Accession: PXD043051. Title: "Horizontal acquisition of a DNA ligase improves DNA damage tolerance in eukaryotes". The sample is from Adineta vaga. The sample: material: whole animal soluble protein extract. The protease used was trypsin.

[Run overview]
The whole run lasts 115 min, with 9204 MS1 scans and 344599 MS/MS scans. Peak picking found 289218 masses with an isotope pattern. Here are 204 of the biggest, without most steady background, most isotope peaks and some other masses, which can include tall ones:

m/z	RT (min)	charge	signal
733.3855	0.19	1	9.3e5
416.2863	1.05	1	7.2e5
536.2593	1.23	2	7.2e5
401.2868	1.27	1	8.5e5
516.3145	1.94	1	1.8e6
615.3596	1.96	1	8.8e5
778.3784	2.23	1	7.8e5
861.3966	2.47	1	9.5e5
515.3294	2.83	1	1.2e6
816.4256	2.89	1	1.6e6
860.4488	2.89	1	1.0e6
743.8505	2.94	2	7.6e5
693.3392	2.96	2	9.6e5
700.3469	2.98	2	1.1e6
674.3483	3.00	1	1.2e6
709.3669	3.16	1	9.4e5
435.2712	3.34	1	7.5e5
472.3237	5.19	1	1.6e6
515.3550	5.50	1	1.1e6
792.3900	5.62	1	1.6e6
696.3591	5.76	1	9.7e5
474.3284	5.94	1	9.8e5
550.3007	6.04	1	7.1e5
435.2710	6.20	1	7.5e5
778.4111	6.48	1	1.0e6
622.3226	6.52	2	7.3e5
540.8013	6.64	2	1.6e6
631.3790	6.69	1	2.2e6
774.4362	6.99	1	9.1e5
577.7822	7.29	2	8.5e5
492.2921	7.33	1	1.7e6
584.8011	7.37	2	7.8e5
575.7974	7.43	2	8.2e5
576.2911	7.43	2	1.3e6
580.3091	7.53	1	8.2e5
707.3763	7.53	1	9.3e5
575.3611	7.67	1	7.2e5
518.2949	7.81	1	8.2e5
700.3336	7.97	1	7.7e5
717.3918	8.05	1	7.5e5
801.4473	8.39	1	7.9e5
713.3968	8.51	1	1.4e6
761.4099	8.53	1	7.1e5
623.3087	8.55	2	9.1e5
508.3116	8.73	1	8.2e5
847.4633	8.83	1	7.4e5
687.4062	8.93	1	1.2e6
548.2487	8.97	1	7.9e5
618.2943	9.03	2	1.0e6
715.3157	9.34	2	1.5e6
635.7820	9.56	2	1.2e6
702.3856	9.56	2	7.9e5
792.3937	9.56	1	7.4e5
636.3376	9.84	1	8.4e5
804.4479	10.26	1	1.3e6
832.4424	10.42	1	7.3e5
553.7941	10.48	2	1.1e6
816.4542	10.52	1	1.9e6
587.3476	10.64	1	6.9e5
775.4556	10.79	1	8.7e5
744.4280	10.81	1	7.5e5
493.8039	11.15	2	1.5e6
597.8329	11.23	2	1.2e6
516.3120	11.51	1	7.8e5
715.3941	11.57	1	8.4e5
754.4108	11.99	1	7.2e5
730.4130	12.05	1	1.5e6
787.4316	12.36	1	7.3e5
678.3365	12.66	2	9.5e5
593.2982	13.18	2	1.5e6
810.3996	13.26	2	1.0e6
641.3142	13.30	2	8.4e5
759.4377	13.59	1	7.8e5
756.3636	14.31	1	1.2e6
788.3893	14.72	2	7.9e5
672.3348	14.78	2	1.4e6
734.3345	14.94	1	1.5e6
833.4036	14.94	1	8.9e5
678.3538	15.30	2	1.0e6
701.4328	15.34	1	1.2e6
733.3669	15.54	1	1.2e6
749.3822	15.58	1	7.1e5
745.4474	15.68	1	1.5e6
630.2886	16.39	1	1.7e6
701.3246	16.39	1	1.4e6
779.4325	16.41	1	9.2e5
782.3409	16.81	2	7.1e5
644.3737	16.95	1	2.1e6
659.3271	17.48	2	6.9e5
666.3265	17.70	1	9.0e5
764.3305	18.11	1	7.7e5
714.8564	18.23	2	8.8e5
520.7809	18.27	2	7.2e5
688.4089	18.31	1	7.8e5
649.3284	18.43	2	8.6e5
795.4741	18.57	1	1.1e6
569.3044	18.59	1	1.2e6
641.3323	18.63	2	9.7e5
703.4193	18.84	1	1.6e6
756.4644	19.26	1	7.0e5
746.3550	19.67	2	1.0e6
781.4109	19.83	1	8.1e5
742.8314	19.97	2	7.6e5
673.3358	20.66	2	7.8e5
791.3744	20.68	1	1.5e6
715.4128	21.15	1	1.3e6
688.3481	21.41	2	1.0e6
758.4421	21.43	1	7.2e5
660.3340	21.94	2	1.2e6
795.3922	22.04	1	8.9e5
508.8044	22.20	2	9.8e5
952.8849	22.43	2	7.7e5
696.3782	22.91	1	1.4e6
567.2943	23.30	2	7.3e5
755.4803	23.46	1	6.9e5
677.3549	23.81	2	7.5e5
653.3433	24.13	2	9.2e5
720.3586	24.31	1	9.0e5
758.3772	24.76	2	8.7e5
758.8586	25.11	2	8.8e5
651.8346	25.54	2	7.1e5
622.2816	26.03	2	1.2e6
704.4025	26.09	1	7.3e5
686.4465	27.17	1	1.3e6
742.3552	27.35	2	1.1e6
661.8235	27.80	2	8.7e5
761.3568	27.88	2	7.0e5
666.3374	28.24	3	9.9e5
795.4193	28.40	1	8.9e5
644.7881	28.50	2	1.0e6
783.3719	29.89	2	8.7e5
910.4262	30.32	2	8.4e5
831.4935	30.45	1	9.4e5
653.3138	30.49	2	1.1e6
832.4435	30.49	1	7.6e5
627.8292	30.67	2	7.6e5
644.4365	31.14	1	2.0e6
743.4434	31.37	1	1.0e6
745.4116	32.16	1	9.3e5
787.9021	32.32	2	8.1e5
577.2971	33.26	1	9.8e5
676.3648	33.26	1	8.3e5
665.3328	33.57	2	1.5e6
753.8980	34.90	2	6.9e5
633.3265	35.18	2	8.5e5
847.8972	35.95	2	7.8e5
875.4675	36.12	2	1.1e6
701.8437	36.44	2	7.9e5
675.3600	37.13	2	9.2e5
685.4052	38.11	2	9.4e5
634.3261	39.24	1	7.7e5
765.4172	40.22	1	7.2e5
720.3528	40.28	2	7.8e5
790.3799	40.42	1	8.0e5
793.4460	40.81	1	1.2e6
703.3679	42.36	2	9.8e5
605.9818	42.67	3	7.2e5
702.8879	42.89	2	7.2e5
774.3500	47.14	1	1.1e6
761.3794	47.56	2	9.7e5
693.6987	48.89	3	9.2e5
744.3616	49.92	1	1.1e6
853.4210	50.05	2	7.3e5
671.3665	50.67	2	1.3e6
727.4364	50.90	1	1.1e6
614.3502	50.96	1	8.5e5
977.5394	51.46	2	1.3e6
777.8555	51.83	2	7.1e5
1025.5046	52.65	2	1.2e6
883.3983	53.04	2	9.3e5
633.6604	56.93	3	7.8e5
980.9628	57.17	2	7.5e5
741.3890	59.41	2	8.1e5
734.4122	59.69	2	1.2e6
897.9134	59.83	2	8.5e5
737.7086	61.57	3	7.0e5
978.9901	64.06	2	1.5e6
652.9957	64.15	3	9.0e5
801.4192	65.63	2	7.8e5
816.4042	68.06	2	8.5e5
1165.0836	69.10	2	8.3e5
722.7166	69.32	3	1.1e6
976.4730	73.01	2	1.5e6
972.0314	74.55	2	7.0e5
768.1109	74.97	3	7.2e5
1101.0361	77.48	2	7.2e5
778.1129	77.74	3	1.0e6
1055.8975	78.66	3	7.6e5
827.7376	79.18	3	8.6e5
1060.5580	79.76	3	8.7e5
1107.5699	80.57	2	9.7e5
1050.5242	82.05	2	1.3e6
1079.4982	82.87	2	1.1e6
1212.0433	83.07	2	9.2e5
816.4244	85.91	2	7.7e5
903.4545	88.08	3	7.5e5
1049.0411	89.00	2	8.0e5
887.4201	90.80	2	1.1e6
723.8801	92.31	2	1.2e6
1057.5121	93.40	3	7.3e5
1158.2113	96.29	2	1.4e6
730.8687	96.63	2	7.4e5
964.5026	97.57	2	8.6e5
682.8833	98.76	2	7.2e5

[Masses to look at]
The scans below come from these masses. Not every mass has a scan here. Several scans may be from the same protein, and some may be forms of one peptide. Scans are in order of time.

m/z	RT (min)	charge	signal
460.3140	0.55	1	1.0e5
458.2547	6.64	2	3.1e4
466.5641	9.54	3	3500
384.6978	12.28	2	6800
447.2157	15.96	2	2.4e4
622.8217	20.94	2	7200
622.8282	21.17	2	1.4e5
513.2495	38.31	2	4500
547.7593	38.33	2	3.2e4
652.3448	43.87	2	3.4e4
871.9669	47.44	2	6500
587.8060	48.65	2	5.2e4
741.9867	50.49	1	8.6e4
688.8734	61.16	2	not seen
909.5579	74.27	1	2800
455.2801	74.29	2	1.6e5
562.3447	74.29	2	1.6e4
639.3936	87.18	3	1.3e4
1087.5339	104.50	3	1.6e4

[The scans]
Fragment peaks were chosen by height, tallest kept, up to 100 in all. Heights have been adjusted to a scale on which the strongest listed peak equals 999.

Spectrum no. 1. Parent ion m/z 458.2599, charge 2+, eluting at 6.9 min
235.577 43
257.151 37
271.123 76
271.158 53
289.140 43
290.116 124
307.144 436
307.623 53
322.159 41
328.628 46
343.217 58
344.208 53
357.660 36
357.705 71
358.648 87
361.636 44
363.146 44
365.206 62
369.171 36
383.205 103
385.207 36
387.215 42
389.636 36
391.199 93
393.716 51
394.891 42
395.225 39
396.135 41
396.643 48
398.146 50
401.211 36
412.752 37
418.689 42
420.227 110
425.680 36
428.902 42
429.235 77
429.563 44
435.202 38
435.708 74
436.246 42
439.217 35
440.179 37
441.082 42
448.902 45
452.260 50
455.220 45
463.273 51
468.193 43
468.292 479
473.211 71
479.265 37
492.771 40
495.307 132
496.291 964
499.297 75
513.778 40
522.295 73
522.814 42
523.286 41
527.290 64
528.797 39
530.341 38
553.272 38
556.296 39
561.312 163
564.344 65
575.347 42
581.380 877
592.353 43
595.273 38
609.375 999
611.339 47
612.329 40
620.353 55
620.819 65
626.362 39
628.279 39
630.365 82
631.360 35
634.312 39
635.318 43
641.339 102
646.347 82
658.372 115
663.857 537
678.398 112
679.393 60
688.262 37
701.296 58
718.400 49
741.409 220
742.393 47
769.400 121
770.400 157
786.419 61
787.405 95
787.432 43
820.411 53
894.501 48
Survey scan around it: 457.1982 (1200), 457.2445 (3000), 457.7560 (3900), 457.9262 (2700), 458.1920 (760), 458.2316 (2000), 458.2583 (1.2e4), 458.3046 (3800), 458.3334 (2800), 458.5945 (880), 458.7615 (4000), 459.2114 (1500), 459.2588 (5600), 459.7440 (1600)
Match: REPIIC(+57.02)K
Confidence in the match: weak
From: Isocitrate dehydrogenase [NADP] (OKA104_LOCUS21795, A0A815IEE1, Adineta steineri), if the peptide is right
Peak labels: 609.375: b5, 496.291: b4, 581.380: a5, 468.292: a4, 307.144: y2, 741.409: y6-H2O, 290.116: y2-NH3, 769.400: b6, 420.227: y3, 383.205: b3, 630.365: y5, 742.393: y6-NH3, 592.353: b5-NH3, 479.265: b4-NH3, 385.207: b6²⁺

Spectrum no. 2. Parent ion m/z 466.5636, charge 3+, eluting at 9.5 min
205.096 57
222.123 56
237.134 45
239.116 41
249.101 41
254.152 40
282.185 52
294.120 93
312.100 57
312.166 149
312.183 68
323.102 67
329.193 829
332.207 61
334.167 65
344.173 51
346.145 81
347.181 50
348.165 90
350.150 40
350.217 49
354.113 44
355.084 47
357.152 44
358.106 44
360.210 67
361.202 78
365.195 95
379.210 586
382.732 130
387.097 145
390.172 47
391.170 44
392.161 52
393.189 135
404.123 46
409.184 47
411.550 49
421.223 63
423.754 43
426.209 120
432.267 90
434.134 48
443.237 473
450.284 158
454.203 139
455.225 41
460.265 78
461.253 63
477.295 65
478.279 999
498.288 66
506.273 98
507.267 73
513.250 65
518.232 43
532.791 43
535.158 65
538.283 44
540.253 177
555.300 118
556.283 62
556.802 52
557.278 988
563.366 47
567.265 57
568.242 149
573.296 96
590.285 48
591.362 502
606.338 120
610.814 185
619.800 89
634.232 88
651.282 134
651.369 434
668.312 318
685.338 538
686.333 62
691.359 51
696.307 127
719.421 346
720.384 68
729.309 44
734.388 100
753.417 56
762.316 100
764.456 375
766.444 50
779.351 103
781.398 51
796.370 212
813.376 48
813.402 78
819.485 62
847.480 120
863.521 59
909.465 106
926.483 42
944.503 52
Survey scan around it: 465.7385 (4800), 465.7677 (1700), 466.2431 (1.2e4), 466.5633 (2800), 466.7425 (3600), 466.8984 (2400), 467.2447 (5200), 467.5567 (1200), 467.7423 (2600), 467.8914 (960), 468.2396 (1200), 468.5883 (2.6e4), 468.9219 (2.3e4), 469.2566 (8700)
Match: C(+57.02)QDMVIK(+57.02)HPGR
Confidence in the match: weak
Not ruled out: C(+57.02)QDMVIKH(+57.02)PGR (very weak)
The site of the modification is ambiguous.
From: Isocitrate dehydrogenase [NADP] (OKA104_LOCUS21795, A0A815IEE1, Adineta steineri), if the peptide is right
Peak labels (best match): 329.193: y3, 651.369: y5, 764.456: y6, 610.814: y10-NH3²⁺, 312.166: y3-NH3, 387.097: b3-NH3, 382.732: y6²⁺, 555.300: y9²⁺, 432.267: y7²⁺, 634.232: b5, 346.145: internal DMV, 535.158: b4, 863.521: y7, 404.123: b3, 729.309: b6-H2O, 423.754: y7-NH3²⁺

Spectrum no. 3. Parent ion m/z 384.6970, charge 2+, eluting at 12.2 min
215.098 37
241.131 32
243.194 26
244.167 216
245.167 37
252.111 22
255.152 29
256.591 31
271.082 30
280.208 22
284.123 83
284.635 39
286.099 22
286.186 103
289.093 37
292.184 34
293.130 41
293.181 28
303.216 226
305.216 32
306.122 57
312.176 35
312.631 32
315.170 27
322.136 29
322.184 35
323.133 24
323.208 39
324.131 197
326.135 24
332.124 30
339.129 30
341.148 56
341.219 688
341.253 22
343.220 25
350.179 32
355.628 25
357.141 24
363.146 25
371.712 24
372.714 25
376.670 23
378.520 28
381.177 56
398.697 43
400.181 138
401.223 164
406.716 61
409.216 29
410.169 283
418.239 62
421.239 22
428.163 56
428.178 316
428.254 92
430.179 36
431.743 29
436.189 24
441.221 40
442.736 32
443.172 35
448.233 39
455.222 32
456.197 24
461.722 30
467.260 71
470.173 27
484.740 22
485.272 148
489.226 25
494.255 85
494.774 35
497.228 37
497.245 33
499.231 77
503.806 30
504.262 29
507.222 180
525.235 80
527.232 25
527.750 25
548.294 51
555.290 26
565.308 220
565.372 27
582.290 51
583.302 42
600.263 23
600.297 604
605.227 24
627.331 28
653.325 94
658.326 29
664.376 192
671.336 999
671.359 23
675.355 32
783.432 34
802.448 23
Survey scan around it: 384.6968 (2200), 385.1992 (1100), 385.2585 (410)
Match: PADGSPPK
Confidence in the match: very strong
From: Isocitrate dehydrogenase [NADP] (OKA104_LOCUS21795, A0A815IEE1, Adineta steineri)
Peak labels: 671.336: y7, 341.219: y3, 600.297: y6, 428.178: b5, 410.169: b5-H2O, 244.167: y2, 507.222: b6-H2O, 485.272: y5, 400.181: a5, 653.325: y7-H2O, 428.254: y4, 284.123: b3, 525.235: b6, 467.260: y5-H2O, 341.148: b4, 582.290: y6-H2O, 323.208: y3-H2O, 357.141: internal DGSP, 323.133: b4-H2O

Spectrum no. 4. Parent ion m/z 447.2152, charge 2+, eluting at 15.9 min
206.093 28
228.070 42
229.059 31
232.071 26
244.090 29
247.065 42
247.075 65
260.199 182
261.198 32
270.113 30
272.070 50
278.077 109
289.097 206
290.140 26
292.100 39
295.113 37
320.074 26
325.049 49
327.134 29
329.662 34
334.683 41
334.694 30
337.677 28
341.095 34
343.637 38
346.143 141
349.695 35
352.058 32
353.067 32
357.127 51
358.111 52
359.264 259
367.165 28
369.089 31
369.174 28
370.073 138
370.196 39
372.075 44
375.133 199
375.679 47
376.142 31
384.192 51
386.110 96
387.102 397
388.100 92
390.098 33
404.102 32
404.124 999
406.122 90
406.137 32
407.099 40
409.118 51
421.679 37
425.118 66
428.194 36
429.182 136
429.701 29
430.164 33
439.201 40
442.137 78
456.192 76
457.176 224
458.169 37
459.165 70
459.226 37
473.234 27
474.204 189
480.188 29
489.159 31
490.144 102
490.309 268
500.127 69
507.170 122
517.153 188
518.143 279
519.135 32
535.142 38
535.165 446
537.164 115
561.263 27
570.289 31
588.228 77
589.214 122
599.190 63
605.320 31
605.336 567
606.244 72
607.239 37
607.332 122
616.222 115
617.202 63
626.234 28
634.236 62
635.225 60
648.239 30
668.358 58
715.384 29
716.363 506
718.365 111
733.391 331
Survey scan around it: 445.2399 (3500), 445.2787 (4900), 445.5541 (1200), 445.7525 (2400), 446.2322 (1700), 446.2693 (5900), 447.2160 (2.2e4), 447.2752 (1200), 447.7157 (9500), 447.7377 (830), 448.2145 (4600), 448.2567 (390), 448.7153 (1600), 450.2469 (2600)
Match: C(+57.02)QDMVIK
Confidence in the match: very strong
From: Isocitrate dehydrogenase [NADP] (OKA104_LOCUS21795, A0A815IEE1, Adineta steineri)
Peak labels: 404.124: b3, 605.336: y5, 716.363: y6-NH3, 535.165: b4, 387.102: b3-NH3, 733.391: y6, 518.143: b4-NH3, 490.309: y4, 359.264: y3, 289.097: b2, 375.133: internal QDM, 474.204: internal QDMV, 517.153: b4-H2O, 260.199: y2, 346.143: internal DMV, 507.170: a4, 616.222: b5-H2O, 386.110: b3-H2O, 247.075: internal DM, 617.202: b5-NH3, 634.236: b5, 272.070: b2-NH3, 459.226: internal DMVI, 715.384: y6-H2O

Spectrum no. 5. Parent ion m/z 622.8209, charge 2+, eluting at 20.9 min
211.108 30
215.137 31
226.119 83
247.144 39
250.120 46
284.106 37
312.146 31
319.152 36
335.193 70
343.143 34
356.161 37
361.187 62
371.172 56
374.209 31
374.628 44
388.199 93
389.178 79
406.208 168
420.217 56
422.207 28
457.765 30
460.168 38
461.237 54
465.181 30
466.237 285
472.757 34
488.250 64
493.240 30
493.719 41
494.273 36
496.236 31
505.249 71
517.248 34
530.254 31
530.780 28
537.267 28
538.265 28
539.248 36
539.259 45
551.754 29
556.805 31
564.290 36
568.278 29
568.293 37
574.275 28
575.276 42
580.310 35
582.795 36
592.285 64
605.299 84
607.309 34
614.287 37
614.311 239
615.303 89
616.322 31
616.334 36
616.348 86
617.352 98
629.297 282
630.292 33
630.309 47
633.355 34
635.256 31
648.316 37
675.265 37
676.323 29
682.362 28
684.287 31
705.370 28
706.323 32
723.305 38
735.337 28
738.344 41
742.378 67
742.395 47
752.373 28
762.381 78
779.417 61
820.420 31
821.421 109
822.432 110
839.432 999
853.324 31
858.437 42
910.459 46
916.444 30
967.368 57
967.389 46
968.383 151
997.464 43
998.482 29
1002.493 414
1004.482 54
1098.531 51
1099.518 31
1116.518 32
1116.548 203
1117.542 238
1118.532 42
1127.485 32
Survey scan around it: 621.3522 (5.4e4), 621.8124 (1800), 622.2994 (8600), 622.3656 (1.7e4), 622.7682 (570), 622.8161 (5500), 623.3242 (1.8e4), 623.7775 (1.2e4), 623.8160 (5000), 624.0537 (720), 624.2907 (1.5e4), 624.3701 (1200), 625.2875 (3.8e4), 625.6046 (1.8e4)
Match: KNYPLYMSTK
Confidence in the match: very strong
From: Isocitrate dehydrogenase [NADP] (OKA104_LOCUS21795, A0A815IEE1, Adineta steineri)
Peak labels: 839.432: y7, 1002.493: y8, 466.237: y4, 629.297: y5, 614.311: p-NH3²⁺, 1117.542: y9+i, 1116.548: y9, 406.208: b3, 822.432: y7-H2O+i, 821.421: y7-H2O, 388.199: b3-H2O, 616.348: b5, 226.119: b2-NH3, 389.178: b3-NH3, 762.381: b6-NH3, 505.249: internal PLYM, 335.193: y3, 742.378: y6, 488.250: internal NYPL, 779.417: b6, 420.217: y7²⁺, 1098.531: b9, 910.459: b7, 997.464: b8, 1099.518: y9-NH3, 374.209: internal YPL, 493.240: y8-NH3²⁺, 537.267: internal YPLY

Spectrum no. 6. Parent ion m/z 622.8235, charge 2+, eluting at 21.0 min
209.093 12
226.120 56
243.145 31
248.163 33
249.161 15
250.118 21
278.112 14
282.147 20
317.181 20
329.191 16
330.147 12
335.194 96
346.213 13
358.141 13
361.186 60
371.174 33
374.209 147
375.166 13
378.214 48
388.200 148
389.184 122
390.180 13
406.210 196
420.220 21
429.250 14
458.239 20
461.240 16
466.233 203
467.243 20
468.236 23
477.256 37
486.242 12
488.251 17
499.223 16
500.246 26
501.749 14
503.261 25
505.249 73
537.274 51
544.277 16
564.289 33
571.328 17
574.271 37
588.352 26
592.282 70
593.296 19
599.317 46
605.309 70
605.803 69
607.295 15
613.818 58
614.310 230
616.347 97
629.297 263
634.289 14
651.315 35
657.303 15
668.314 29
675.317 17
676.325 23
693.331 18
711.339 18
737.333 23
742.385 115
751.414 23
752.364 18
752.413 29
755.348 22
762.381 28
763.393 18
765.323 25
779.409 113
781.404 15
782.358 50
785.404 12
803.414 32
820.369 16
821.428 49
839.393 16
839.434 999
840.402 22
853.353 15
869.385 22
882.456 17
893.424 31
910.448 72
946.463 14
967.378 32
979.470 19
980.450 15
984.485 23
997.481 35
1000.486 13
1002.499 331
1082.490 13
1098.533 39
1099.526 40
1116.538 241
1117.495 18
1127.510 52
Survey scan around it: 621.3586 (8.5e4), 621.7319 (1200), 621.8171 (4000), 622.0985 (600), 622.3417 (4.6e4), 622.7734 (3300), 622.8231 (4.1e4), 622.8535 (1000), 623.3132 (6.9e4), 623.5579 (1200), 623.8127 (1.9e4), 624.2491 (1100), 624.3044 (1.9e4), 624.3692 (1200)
Same precursor as scan 5 and at about the same time. The peaks in common include scan 5's y3, y4, y5, y6, y7, y7²⁺, y8 and y9.
Match: KNYPLYMSTK
Confidence in the match: very strong
From: Isocitrate dehydrogenase [NADP] (OKA104_LOCUS21795, A0A815IEE1, Adineta steineri)
Peak labels: 839.434: y7, 1002.499: y8, 629.297: y5, 1116.538: y9, 614.310: p-NH3²⁺, 466.233: y4, 406.210: b3, 388.200: b3-H2O, 374.209: internal YPL, 389.184: b3-NH3, 742.385: y6, 779.409: b6, 616.347: b5, 335.194: y3, 505.249: internal PLYM, 910.448: b7, 592.282: internal PLYMS, 613.818: p-H2O²⁺, 226.120: b2-NH3, 537.274: internal YPLY, 821.428: y7-H2O, 378.214: a3, 599.317: b5-NH3, 1099.526: y9-NH3, 1098.533: b9, 997.481: b8, 248.163: y2, 893.424: b7-NH3, 243.145: b2, 762.381: b6-NH3, 588.352: a5, 503.261: b4, 984.485: y8-H2O, 751.414: a6, 250.118: internal NY-CO, 420.220: y7²⁺, 317.181: y3-H2O, 979.470: b8-H2O, 693.331: internal PLYMST, 882.456: a7, 488.251: internal NYPL, 980.450: b8-NH3, 501.749: y8²⁺, 278.112: internal NY, 375.166: internal NYP, 486.242: b4-NH3

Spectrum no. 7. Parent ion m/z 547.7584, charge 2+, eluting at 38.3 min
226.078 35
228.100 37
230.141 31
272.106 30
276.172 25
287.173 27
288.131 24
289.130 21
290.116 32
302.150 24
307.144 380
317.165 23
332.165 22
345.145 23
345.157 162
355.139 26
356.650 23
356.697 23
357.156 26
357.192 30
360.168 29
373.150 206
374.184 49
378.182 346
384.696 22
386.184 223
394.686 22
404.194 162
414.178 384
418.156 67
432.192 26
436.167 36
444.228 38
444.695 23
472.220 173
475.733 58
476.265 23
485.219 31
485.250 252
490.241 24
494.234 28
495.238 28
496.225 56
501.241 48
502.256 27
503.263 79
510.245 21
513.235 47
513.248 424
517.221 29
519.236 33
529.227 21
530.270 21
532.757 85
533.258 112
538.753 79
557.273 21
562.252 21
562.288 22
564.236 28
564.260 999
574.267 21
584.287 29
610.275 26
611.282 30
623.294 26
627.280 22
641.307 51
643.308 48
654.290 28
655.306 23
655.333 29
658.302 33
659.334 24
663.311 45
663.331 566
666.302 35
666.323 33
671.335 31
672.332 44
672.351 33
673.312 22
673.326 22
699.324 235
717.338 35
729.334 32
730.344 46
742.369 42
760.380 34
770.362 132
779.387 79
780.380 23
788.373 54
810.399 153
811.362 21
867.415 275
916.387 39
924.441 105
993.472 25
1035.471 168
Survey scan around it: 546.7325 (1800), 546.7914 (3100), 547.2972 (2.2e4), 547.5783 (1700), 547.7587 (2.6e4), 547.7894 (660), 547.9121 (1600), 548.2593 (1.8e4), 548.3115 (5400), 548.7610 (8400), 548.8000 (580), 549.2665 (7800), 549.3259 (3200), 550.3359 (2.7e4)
Match: S(-18.01)TGGFVWAC(+57.02)K
Confidence in the match: weak
Not ruled out: ST(-18.01)GGFVWAC(+57.02)K (very weak)
The site of the modification is ambiguous.
From: Isocitrate dehydrogenase [NADP] (OKA104_LOCUS21795, A0A815IEE1, Adineta steineri)
Peak labels (best match): 564.260: y4, 663.331: y5, 513.248: y9²⁺, 414.178: b5-H2O, 307.144: y2, 378.182: y3, 867.415: y7, 699.324: b7-H2O, 404.194: a5, 810.399: y6, 770.362: b8-H2O, 924.441: y8, 538.753: p-H2O²⁺, 418.156: internal WAC(+57.02), 788.373: b8, 228.100: b3, 717.338: b7, 760.380: a8, 290.116: y2-NH3, 357.192: internal VWA, 360.168: y3-H2O, 517.221: internal VWAC(+57.02), 432.192: b5, 332.165: y5²⁺

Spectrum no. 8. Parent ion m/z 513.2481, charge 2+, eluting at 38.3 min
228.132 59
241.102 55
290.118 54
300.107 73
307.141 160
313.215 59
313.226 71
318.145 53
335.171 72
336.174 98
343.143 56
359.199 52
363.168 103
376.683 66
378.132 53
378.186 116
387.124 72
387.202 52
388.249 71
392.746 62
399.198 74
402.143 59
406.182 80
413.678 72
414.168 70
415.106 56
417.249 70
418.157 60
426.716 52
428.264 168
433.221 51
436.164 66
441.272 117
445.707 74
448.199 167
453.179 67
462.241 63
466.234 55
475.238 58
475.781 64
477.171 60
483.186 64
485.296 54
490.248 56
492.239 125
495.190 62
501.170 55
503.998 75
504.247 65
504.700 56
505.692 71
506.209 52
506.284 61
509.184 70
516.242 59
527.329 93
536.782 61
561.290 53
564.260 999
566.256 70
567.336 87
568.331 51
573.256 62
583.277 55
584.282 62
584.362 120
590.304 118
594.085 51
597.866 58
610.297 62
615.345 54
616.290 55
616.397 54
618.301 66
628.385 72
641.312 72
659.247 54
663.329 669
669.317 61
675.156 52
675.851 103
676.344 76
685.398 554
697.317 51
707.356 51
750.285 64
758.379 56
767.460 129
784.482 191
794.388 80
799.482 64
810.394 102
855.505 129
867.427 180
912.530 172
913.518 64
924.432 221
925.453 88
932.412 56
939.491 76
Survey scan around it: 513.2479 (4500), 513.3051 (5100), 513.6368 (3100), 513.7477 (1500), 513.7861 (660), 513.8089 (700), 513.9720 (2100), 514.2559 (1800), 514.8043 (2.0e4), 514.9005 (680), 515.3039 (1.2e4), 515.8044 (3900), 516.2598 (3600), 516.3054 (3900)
Match: TGGFVWAC(+57.02)K
Confidence in the match: very strong
From: Isocitrate dehydrogenase [NADP] (OKA104_LOCUS21795, A0A815IEE1, Adineta steineri)
Peak labels: 564.260: y4, 663.329: y5, 924.432: y8, 867.427: y7, 307.141: y2, 378.186: y3, 363.168: b4, 810.394: y6, 335.171: a4, 504.247: p-H2O²⁺, 462.241: b5, 418.157: internal WAC(+57.02), 490.248: internal GFVW, 290.118: y2-NH3, 433.221: internal FVW

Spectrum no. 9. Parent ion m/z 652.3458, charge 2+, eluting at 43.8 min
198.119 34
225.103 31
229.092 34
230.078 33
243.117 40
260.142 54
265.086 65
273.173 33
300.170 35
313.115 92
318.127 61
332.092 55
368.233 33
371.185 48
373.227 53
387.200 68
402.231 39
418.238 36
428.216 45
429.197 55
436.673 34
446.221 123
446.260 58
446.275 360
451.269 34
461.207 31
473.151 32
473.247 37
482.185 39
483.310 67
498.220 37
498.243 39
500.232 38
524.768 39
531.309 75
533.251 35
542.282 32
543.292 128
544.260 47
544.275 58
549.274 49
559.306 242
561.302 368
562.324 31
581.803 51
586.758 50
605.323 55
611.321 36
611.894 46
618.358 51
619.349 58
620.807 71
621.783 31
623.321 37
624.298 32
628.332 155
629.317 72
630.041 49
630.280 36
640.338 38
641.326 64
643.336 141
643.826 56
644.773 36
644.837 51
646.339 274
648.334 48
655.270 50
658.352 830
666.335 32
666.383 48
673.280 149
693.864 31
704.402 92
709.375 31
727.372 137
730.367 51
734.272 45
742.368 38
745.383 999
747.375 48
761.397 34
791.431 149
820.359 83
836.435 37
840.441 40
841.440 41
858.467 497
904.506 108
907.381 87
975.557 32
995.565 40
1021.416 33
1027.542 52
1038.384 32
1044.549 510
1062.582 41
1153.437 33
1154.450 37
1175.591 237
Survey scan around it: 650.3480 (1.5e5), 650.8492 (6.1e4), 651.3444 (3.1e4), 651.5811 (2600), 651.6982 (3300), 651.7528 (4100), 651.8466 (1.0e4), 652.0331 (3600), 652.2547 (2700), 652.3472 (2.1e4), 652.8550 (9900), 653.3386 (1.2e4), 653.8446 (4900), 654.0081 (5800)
Match: KMWLSPN(+0.98)GTIR
Confidence in the match: very strong
From: Isocitrate dehydrogenase [NADP] (OKA104_LOCUS21795, A0A815IEE1, Adineta steineri)
Peak labels: 745.383: y7, 658.352: y6, 1044.549: y9, 858.467: y8, 561.302: y5, 446.275: y4, 646.339: b5, 559.306: b4, 1175.591: y10, 628.332: b5-H2O, 643.336: p-H2O²⁺, 727.372: y7-H2O, 543.292: y5-H2O, 446.221: b3, 531.309: a4, 629.317: b5-NH3, 387.200: internal WLS, 641.326: y6-NH3, 318.127: internal MW, 544.275: y5-NH3, 643.826: p-NH3²⁺, 429.197: b3-NH3, 260.142: b2, 428.216: b3-H2O, 841.440: y8-NH3, 243.117: b2-NH3, 500.232: b9-NH3²⁺, 640.338: y6-H2O, 300.170: internal WL, 542.282: b4-NH3

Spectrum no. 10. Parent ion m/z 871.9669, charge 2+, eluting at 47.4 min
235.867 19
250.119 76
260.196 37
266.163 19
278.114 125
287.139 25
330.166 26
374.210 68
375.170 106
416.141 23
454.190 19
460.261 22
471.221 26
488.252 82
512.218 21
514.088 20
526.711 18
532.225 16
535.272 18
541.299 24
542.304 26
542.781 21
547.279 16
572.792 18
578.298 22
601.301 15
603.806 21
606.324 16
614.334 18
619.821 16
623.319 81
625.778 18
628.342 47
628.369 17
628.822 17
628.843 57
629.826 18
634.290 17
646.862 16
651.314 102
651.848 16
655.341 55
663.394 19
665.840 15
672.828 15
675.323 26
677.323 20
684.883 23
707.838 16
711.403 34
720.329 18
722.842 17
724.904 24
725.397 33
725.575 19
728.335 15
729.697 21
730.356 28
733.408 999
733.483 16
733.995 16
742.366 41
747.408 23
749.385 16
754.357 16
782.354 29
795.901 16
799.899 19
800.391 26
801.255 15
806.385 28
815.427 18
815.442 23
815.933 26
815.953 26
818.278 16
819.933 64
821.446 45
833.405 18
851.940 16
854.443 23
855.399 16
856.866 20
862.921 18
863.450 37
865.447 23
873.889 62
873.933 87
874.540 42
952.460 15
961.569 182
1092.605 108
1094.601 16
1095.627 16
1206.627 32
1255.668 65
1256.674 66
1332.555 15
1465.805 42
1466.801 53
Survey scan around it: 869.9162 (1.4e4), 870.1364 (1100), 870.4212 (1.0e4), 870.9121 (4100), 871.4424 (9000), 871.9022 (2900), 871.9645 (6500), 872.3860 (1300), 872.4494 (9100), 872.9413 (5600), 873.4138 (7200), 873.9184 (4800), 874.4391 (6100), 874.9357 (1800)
Match: NYPLYMSTK(+57.02)NTILK
Confidence in the match: weak
From: Isocitrate dehydrogenase [NADP] (OKA104_LOCUS21795, A0A815IEE1, Adineta steineri), if the peptide is right
Peak labels: 733.408: y12²⁺, 961.569: y8, 278.114: b2, 1092.605: y9, 375.170: b3, 651.314: b5, 488.252: b4, 623.319: a5, 250.119: a2, 374.210: internal YPL, 1256.674: y10+i, 1255.668: y10, 628.843: y10²⁺+i, 1466.801: y12+i, 628.342: y10²⁺, 1465.805: y12, 874.540: y7, 742.366: b12²⁺, 260.196: y2, 863.450: p-NH3²⁺, 782.354: b6, 471.221: b4-NH3, 724.904: y12-NH3²⁺, 684.883: y11²⁺, 677.323: b11-NH3²⁺, 634.290: b5-NH3, 619.821: y10-NH3²⁺, 754.357: a6

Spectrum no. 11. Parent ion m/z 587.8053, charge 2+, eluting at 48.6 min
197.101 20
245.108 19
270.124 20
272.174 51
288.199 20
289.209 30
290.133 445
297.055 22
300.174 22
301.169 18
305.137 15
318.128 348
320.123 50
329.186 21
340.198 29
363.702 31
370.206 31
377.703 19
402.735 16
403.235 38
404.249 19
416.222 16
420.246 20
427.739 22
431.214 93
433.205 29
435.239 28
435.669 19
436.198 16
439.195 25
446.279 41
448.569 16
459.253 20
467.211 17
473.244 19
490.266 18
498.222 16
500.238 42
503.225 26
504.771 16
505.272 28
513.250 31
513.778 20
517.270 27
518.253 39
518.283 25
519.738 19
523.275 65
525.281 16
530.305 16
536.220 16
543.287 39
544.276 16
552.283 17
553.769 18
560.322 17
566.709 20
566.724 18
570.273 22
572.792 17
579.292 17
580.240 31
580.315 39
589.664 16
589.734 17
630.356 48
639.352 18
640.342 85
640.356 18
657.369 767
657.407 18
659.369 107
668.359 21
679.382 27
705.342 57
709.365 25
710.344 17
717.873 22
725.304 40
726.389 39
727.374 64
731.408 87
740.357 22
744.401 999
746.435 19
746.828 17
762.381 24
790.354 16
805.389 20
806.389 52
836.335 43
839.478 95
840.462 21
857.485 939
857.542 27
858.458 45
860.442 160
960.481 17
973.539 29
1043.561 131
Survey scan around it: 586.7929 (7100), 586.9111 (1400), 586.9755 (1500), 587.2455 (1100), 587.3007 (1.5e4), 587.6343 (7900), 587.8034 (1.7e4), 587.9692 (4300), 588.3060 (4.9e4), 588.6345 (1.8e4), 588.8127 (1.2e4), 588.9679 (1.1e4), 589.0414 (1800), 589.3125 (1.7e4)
Match: MWLSPNGTIR
Confidence in the match: very strong
From: Isocitrate dehydrogenase [NADP] (OKA104_LOCUS21795, A0A815IEE1, Adineta steineri)
Peak labels: 744.401: y7, 857.485: y8, 657.369: y6, 290.133: a2, 318.128: b2, 1043.561: y9, 839.478: y8-H2O, 431.214: b3, 640.342: y6-NH3, 727.374: y7-NH3, 272.174: internal WL-CO, 500.238: b4-H2O, 446.279: y4, 726.389: y7-H2O, 543.287: y5-NH3, 518.253: b4, 363.702: y7-H2O²⁺, 300.174: internal WL, 840.462: y8-NH3, 329.186: y6²⁺, 288.199: y2, 420.246: y8-H2O²⁺, 513.778: y9-NH3²⁺, 639.352: y6-H2O, 560.322: y5, 579.292: p-NH3²⁺

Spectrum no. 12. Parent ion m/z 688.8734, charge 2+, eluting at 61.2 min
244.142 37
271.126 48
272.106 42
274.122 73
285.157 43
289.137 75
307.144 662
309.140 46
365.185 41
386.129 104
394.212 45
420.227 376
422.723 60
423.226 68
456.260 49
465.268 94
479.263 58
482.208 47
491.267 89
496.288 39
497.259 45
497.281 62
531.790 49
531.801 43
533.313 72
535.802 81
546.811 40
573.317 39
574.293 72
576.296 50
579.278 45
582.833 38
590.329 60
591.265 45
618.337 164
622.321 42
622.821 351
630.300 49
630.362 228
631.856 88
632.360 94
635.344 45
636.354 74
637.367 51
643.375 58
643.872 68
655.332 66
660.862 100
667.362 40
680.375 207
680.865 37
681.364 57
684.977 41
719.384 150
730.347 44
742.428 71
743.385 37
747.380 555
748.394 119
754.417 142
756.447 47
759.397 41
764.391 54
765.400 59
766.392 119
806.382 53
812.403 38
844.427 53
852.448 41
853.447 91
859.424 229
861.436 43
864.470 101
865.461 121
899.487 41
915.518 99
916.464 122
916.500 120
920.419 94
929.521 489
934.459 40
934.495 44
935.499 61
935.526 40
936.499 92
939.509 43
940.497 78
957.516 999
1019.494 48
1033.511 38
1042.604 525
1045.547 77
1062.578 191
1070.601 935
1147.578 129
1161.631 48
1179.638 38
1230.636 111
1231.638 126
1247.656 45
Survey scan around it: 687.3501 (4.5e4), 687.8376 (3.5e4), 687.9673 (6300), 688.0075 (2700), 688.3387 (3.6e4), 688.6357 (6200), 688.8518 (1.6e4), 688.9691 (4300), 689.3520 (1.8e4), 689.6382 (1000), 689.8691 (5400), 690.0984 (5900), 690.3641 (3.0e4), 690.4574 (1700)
Match: GGTVFREPIIC(+57.02)K
Confidence in the match: very strong
From: Isocitrate dehydrogenase [NADP] (OKA104_LOCUS21795, A0A815IEE1, Adineta steineri)
Peak labels: 957.516: b9, 1070.601: b10, 307.144: y2, 747.380: b7, 1042.604: a10, 929.521: a9, 420.227: y3, 630.362: y5, 1062.578: y8, 618.337: b6, 719.384: a7, 1231.638: b11+i, 1230.636: b11, 915.518: y7, 632.360: y10²⁺+i, 631.856: y10²⁺, 535.802: b10²⁺, 940.497: b9-NH3, 1045.547: y8-NH3, 274.122: internal IC(+57.02), 533.313: y4, 422.723: b8²⁺, 479.263: b9²⁺, 844.427: b8, 531.790: y8²⁺, 1161.631: y9, 730.347: b7-NH3, 939.509: b9-H2O, 365.185: b7-H2O²⁺, 759.397: y6, 496.288: internal REPI

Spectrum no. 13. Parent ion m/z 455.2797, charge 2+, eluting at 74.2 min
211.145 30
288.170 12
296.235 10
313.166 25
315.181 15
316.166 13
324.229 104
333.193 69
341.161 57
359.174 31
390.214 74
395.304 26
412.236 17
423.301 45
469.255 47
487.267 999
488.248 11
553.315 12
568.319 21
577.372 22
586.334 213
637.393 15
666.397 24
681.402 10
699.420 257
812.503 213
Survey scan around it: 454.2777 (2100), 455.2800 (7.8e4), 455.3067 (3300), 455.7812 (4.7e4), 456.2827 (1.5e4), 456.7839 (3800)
Match: PLLVPGWK
Confidence in the match: very strong
From: Isocitrate dehydrogenase [NADP] (OKA104_LOCUS21795, A0A815IEE1, Adineta steineri)
Peak labels: 487.267: y4, 699.420: y6, 586.334: y5, 812.503: y7, 324.229: b3, 390.214: y3, 333.193: y2, 341.161: internal PGW, 469.255: y4-H2O, 423.301: b4, 211.145: b2, 395.304: a4, 577.372: b6, 315.181: y2-H2O, 316.166: y2-NH3, 296.235: a3

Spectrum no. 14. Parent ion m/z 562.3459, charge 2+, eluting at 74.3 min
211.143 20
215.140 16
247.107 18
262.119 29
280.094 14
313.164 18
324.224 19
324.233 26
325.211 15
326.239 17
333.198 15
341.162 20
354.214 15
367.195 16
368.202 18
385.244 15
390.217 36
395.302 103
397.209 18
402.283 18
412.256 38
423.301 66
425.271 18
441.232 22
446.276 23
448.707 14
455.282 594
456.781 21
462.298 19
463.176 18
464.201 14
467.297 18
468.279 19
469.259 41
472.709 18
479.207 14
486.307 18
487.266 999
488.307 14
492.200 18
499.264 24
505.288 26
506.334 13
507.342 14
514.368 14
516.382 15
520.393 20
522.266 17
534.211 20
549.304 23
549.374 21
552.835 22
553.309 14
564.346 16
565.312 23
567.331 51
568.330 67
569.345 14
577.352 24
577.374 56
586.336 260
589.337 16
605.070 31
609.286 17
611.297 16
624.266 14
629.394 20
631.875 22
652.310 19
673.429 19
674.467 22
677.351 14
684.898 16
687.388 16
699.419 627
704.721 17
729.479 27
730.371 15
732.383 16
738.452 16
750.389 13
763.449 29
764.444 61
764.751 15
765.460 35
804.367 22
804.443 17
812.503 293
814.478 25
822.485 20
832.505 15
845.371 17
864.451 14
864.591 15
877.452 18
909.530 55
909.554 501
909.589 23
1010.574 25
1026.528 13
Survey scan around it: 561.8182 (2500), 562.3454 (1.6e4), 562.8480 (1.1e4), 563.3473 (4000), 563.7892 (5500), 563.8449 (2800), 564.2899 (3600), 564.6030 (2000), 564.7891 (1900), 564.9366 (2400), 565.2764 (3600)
Relative to scan 13, this peptide measures about 214.13 Da heavier. The two peak together, so the shorter may have broken off the longer in the ion source. Recurring here: that scan's y3, y4, y5, y6 and y7. Shifted by that mass: that scan's b2 to 425.271 (b4 here).
Match: TIPLLVPGWK
Confidence in the match: very strong
From: Isocitrate dehydrogenase [NADP] (OKA104_LOCUS21795, A0A815IEE1, Adineta steineri)
Peak labels: 487.266: y4, 699.419: y6, 455.282: y8²⁺, 909.554: y8, 812.503: y7, 586.336: y5, 577.374: internal PLLVPG, 469.259: y4-H2O, 390.217: y3, 211.143: internal IP, 341.162: internal PGW, 425.271: b4, 215.140: b2

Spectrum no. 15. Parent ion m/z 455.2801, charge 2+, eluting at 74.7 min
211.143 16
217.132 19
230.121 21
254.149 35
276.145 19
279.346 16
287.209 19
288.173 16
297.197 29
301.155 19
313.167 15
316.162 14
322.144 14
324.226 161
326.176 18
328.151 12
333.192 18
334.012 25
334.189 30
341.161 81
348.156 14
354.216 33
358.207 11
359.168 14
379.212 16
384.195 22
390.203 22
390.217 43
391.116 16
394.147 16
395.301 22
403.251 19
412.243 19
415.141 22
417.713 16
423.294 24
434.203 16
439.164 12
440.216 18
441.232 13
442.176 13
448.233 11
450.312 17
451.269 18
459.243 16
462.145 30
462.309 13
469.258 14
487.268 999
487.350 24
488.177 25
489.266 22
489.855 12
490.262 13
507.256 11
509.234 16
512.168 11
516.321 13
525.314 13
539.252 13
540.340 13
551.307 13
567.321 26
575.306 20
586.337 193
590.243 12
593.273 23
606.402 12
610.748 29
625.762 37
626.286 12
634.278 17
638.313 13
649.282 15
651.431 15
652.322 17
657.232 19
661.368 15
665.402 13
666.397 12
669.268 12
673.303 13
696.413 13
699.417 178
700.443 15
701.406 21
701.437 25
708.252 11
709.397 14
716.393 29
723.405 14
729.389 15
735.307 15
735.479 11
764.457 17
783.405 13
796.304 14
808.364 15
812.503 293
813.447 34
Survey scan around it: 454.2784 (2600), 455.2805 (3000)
The same precursor as scan 13 and at about the same time. The peaks in common include that scan's b3, b4, y2, y3, y4, y5, y6 and y7.
Match: PLLVPGWK
Confidence in the match: very strong
From: Isocitrate dehydrogenase [NADP] (OKA104_LOCUS21795, A0A815IEE1, Adineta steineri)
Peak labels: 487.268: y4, 812.503: y7, 586.337: y5, 699.417: y6, 324.226: b3, 341.161: internal PGW, 390.217: y3, 254.149: internal VPG, 423.294: b4, 395.301: a4, 333.192: y2, 211.143: b2, 316.162: y2-NH3, 469.258: y4-H2O

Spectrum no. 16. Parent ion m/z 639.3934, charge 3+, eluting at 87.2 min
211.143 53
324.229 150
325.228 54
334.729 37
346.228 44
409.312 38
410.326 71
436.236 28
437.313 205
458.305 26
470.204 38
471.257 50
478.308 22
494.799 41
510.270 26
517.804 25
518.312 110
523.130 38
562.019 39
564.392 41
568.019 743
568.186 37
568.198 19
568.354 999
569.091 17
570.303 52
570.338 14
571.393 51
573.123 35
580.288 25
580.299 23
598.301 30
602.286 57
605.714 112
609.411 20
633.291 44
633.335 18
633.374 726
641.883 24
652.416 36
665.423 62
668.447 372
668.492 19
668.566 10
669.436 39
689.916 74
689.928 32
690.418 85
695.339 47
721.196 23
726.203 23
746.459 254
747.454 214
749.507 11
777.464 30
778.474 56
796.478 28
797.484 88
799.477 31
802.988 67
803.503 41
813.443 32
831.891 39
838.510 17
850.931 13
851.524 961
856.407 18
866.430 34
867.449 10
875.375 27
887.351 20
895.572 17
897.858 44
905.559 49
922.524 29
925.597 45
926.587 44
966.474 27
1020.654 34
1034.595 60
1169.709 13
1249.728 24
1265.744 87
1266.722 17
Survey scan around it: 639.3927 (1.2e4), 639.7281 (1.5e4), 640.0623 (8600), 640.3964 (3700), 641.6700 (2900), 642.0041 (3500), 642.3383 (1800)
Match: not identified

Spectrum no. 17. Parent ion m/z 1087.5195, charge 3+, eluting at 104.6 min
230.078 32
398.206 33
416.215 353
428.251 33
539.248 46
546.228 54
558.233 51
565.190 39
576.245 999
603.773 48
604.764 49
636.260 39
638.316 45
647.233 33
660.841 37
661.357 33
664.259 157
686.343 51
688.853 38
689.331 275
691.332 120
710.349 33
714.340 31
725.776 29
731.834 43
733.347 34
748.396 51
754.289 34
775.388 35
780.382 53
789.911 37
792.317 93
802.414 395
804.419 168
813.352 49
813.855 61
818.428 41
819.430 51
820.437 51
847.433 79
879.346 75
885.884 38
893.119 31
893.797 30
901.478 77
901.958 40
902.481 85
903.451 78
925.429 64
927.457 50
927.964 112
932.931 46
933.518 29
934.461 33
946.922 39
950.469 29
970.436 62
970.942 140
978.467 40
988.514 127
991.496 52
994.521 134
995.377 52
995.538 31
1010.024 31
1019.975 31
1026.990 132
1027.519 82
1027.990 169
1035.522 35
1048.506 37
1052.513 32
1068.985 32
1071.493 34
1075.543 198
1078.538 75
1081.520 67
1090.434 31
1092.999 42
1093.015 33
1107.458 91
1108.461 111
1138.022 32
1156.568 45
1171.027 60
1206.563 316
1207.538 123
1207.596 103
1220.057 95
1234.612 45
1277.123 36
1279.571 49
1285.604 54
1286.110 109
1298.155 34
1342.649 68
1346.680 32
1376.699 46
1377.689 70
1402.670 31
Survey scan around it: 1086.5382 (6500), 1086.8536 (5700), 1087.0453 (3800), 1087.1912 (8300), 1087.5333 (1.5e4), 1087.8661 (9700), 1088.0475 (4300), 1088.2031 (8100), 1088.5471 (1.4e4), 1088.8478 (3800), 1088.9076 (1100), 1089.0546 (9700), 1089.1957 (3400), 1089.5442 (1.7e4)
Match: NYDGDVQSDIVAQGYGSLGLM(+15.99)SSVLVC(+57.02)PDGK
Confidence in the match: strong
From: Isocitrate dehydrogenase [NADP] (OKA104_LOCUS21795, A0A815IEE1, Adineta steineri)
Peak labels: 576.245: y5, 416.215: y4, 1027.990: y20²⁺, 664.259: b6, 1108.461: b10+i, 792.317: b7, 1107.458: b10, 879.346: b8, 558.233: y5-H2O, 565.190: b5, 636.260: a6, 398.206: y4-H2O, 647.233: b6-NH3, 1090.434: b10-NH3

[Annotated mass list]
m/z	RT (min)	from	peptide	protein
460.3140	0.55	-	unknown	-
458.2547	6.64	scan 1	REPIIC(+57.02)K (uncertain)	Isocitrate dehydrogenase [NADP] (A0A815IEE1), if the peptide is right
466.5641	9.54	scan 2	C(+57.02)QDMVIK(+57.02)HPGR (uncertain)	Isocitrate dehydrogenase [NADP] (A0A815IEE1), if the peptide is right
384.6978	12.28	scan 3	PADGSPPK	Isocitrate dehydrogenase [NADP] (A0A815IEE1)
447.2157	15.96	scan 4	C(+57.02)QDMVIK	Isocitrate dehydrogenase [NADP] (A0A815IEE1)
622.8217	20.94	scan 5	KNYPLYMSTK	Isocitrate dehydrogenase [NADP] (A0A815IEE1)
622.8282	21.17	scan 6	KNYPLYMSTK	Isocitrate dehydrogenase [NADP] (A0A815IEE1)
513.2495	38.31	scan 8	TGGFVWAC(+57.02)K	Isocitrate dehydrogenase [NADP] (A0A815IEE1)
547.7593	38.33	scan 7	S(-18.01)TGGFVWAC(+57.02)K (site uncertain)	Isocitrate dehydrogenase [NADP] (A0A815IEE1)
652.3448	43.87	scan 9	KMWLSPN(+0.98)GTIR	Isocitrate dehydrogenase [NADP] (A0A815IEE1)
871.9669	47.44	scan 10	NYPLYMSTK(+57.02)NTILK (uncertain)	Isocitrate dehydrogenase [NADP] (A0A815IEE1), if the peptide is right
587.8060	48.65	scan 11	MWLSPNGTIR	Isocitrate dehydrogenase [NADP] (A0A815IEE1)
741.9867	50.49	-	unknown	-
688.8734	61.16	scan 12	GGTVFREPIIC(+57.02)K	Isocitrate dehydrogenase [NADP] (A0A815IEE1)
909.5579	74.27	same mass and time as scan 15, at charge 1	PLLVPGWK	Isocitrate dehydrogenase [NADP] (A0A815IEE1)
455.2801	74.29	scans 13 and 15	PLLVPGWK	Isocitrate dehydrogenase [NADP] (A0A815IEE1)
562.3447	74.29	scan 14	TIPLLVPGWK	Isocitrate dehydrogenase [NADP] (A0A815IEE1)
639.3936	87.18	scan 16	unknown	-
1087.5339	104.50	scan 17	NYDGDVQSDIVAQGYGSLGLM(+15.99)SSVLVC(+57.02)PDGK	Isocitrate dehydrogenase [NADP] (A0A815IEE1)

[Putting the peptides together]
- Scans 3, 4, 5, 6, 7, 8, 9, 11, 12, 13, 14, 15 and 17: 11 peptides of Isocitrate dehydrogenase [NADP] (OKA104_LOCUS21795, A0A815IEE1, Adineta steineri). These scans cover residues 136-146, 150-171, 187-193, 204-211, 249-258 and 307-347 of its 459 residues. Scans 1, 2 and 10 may belong here too.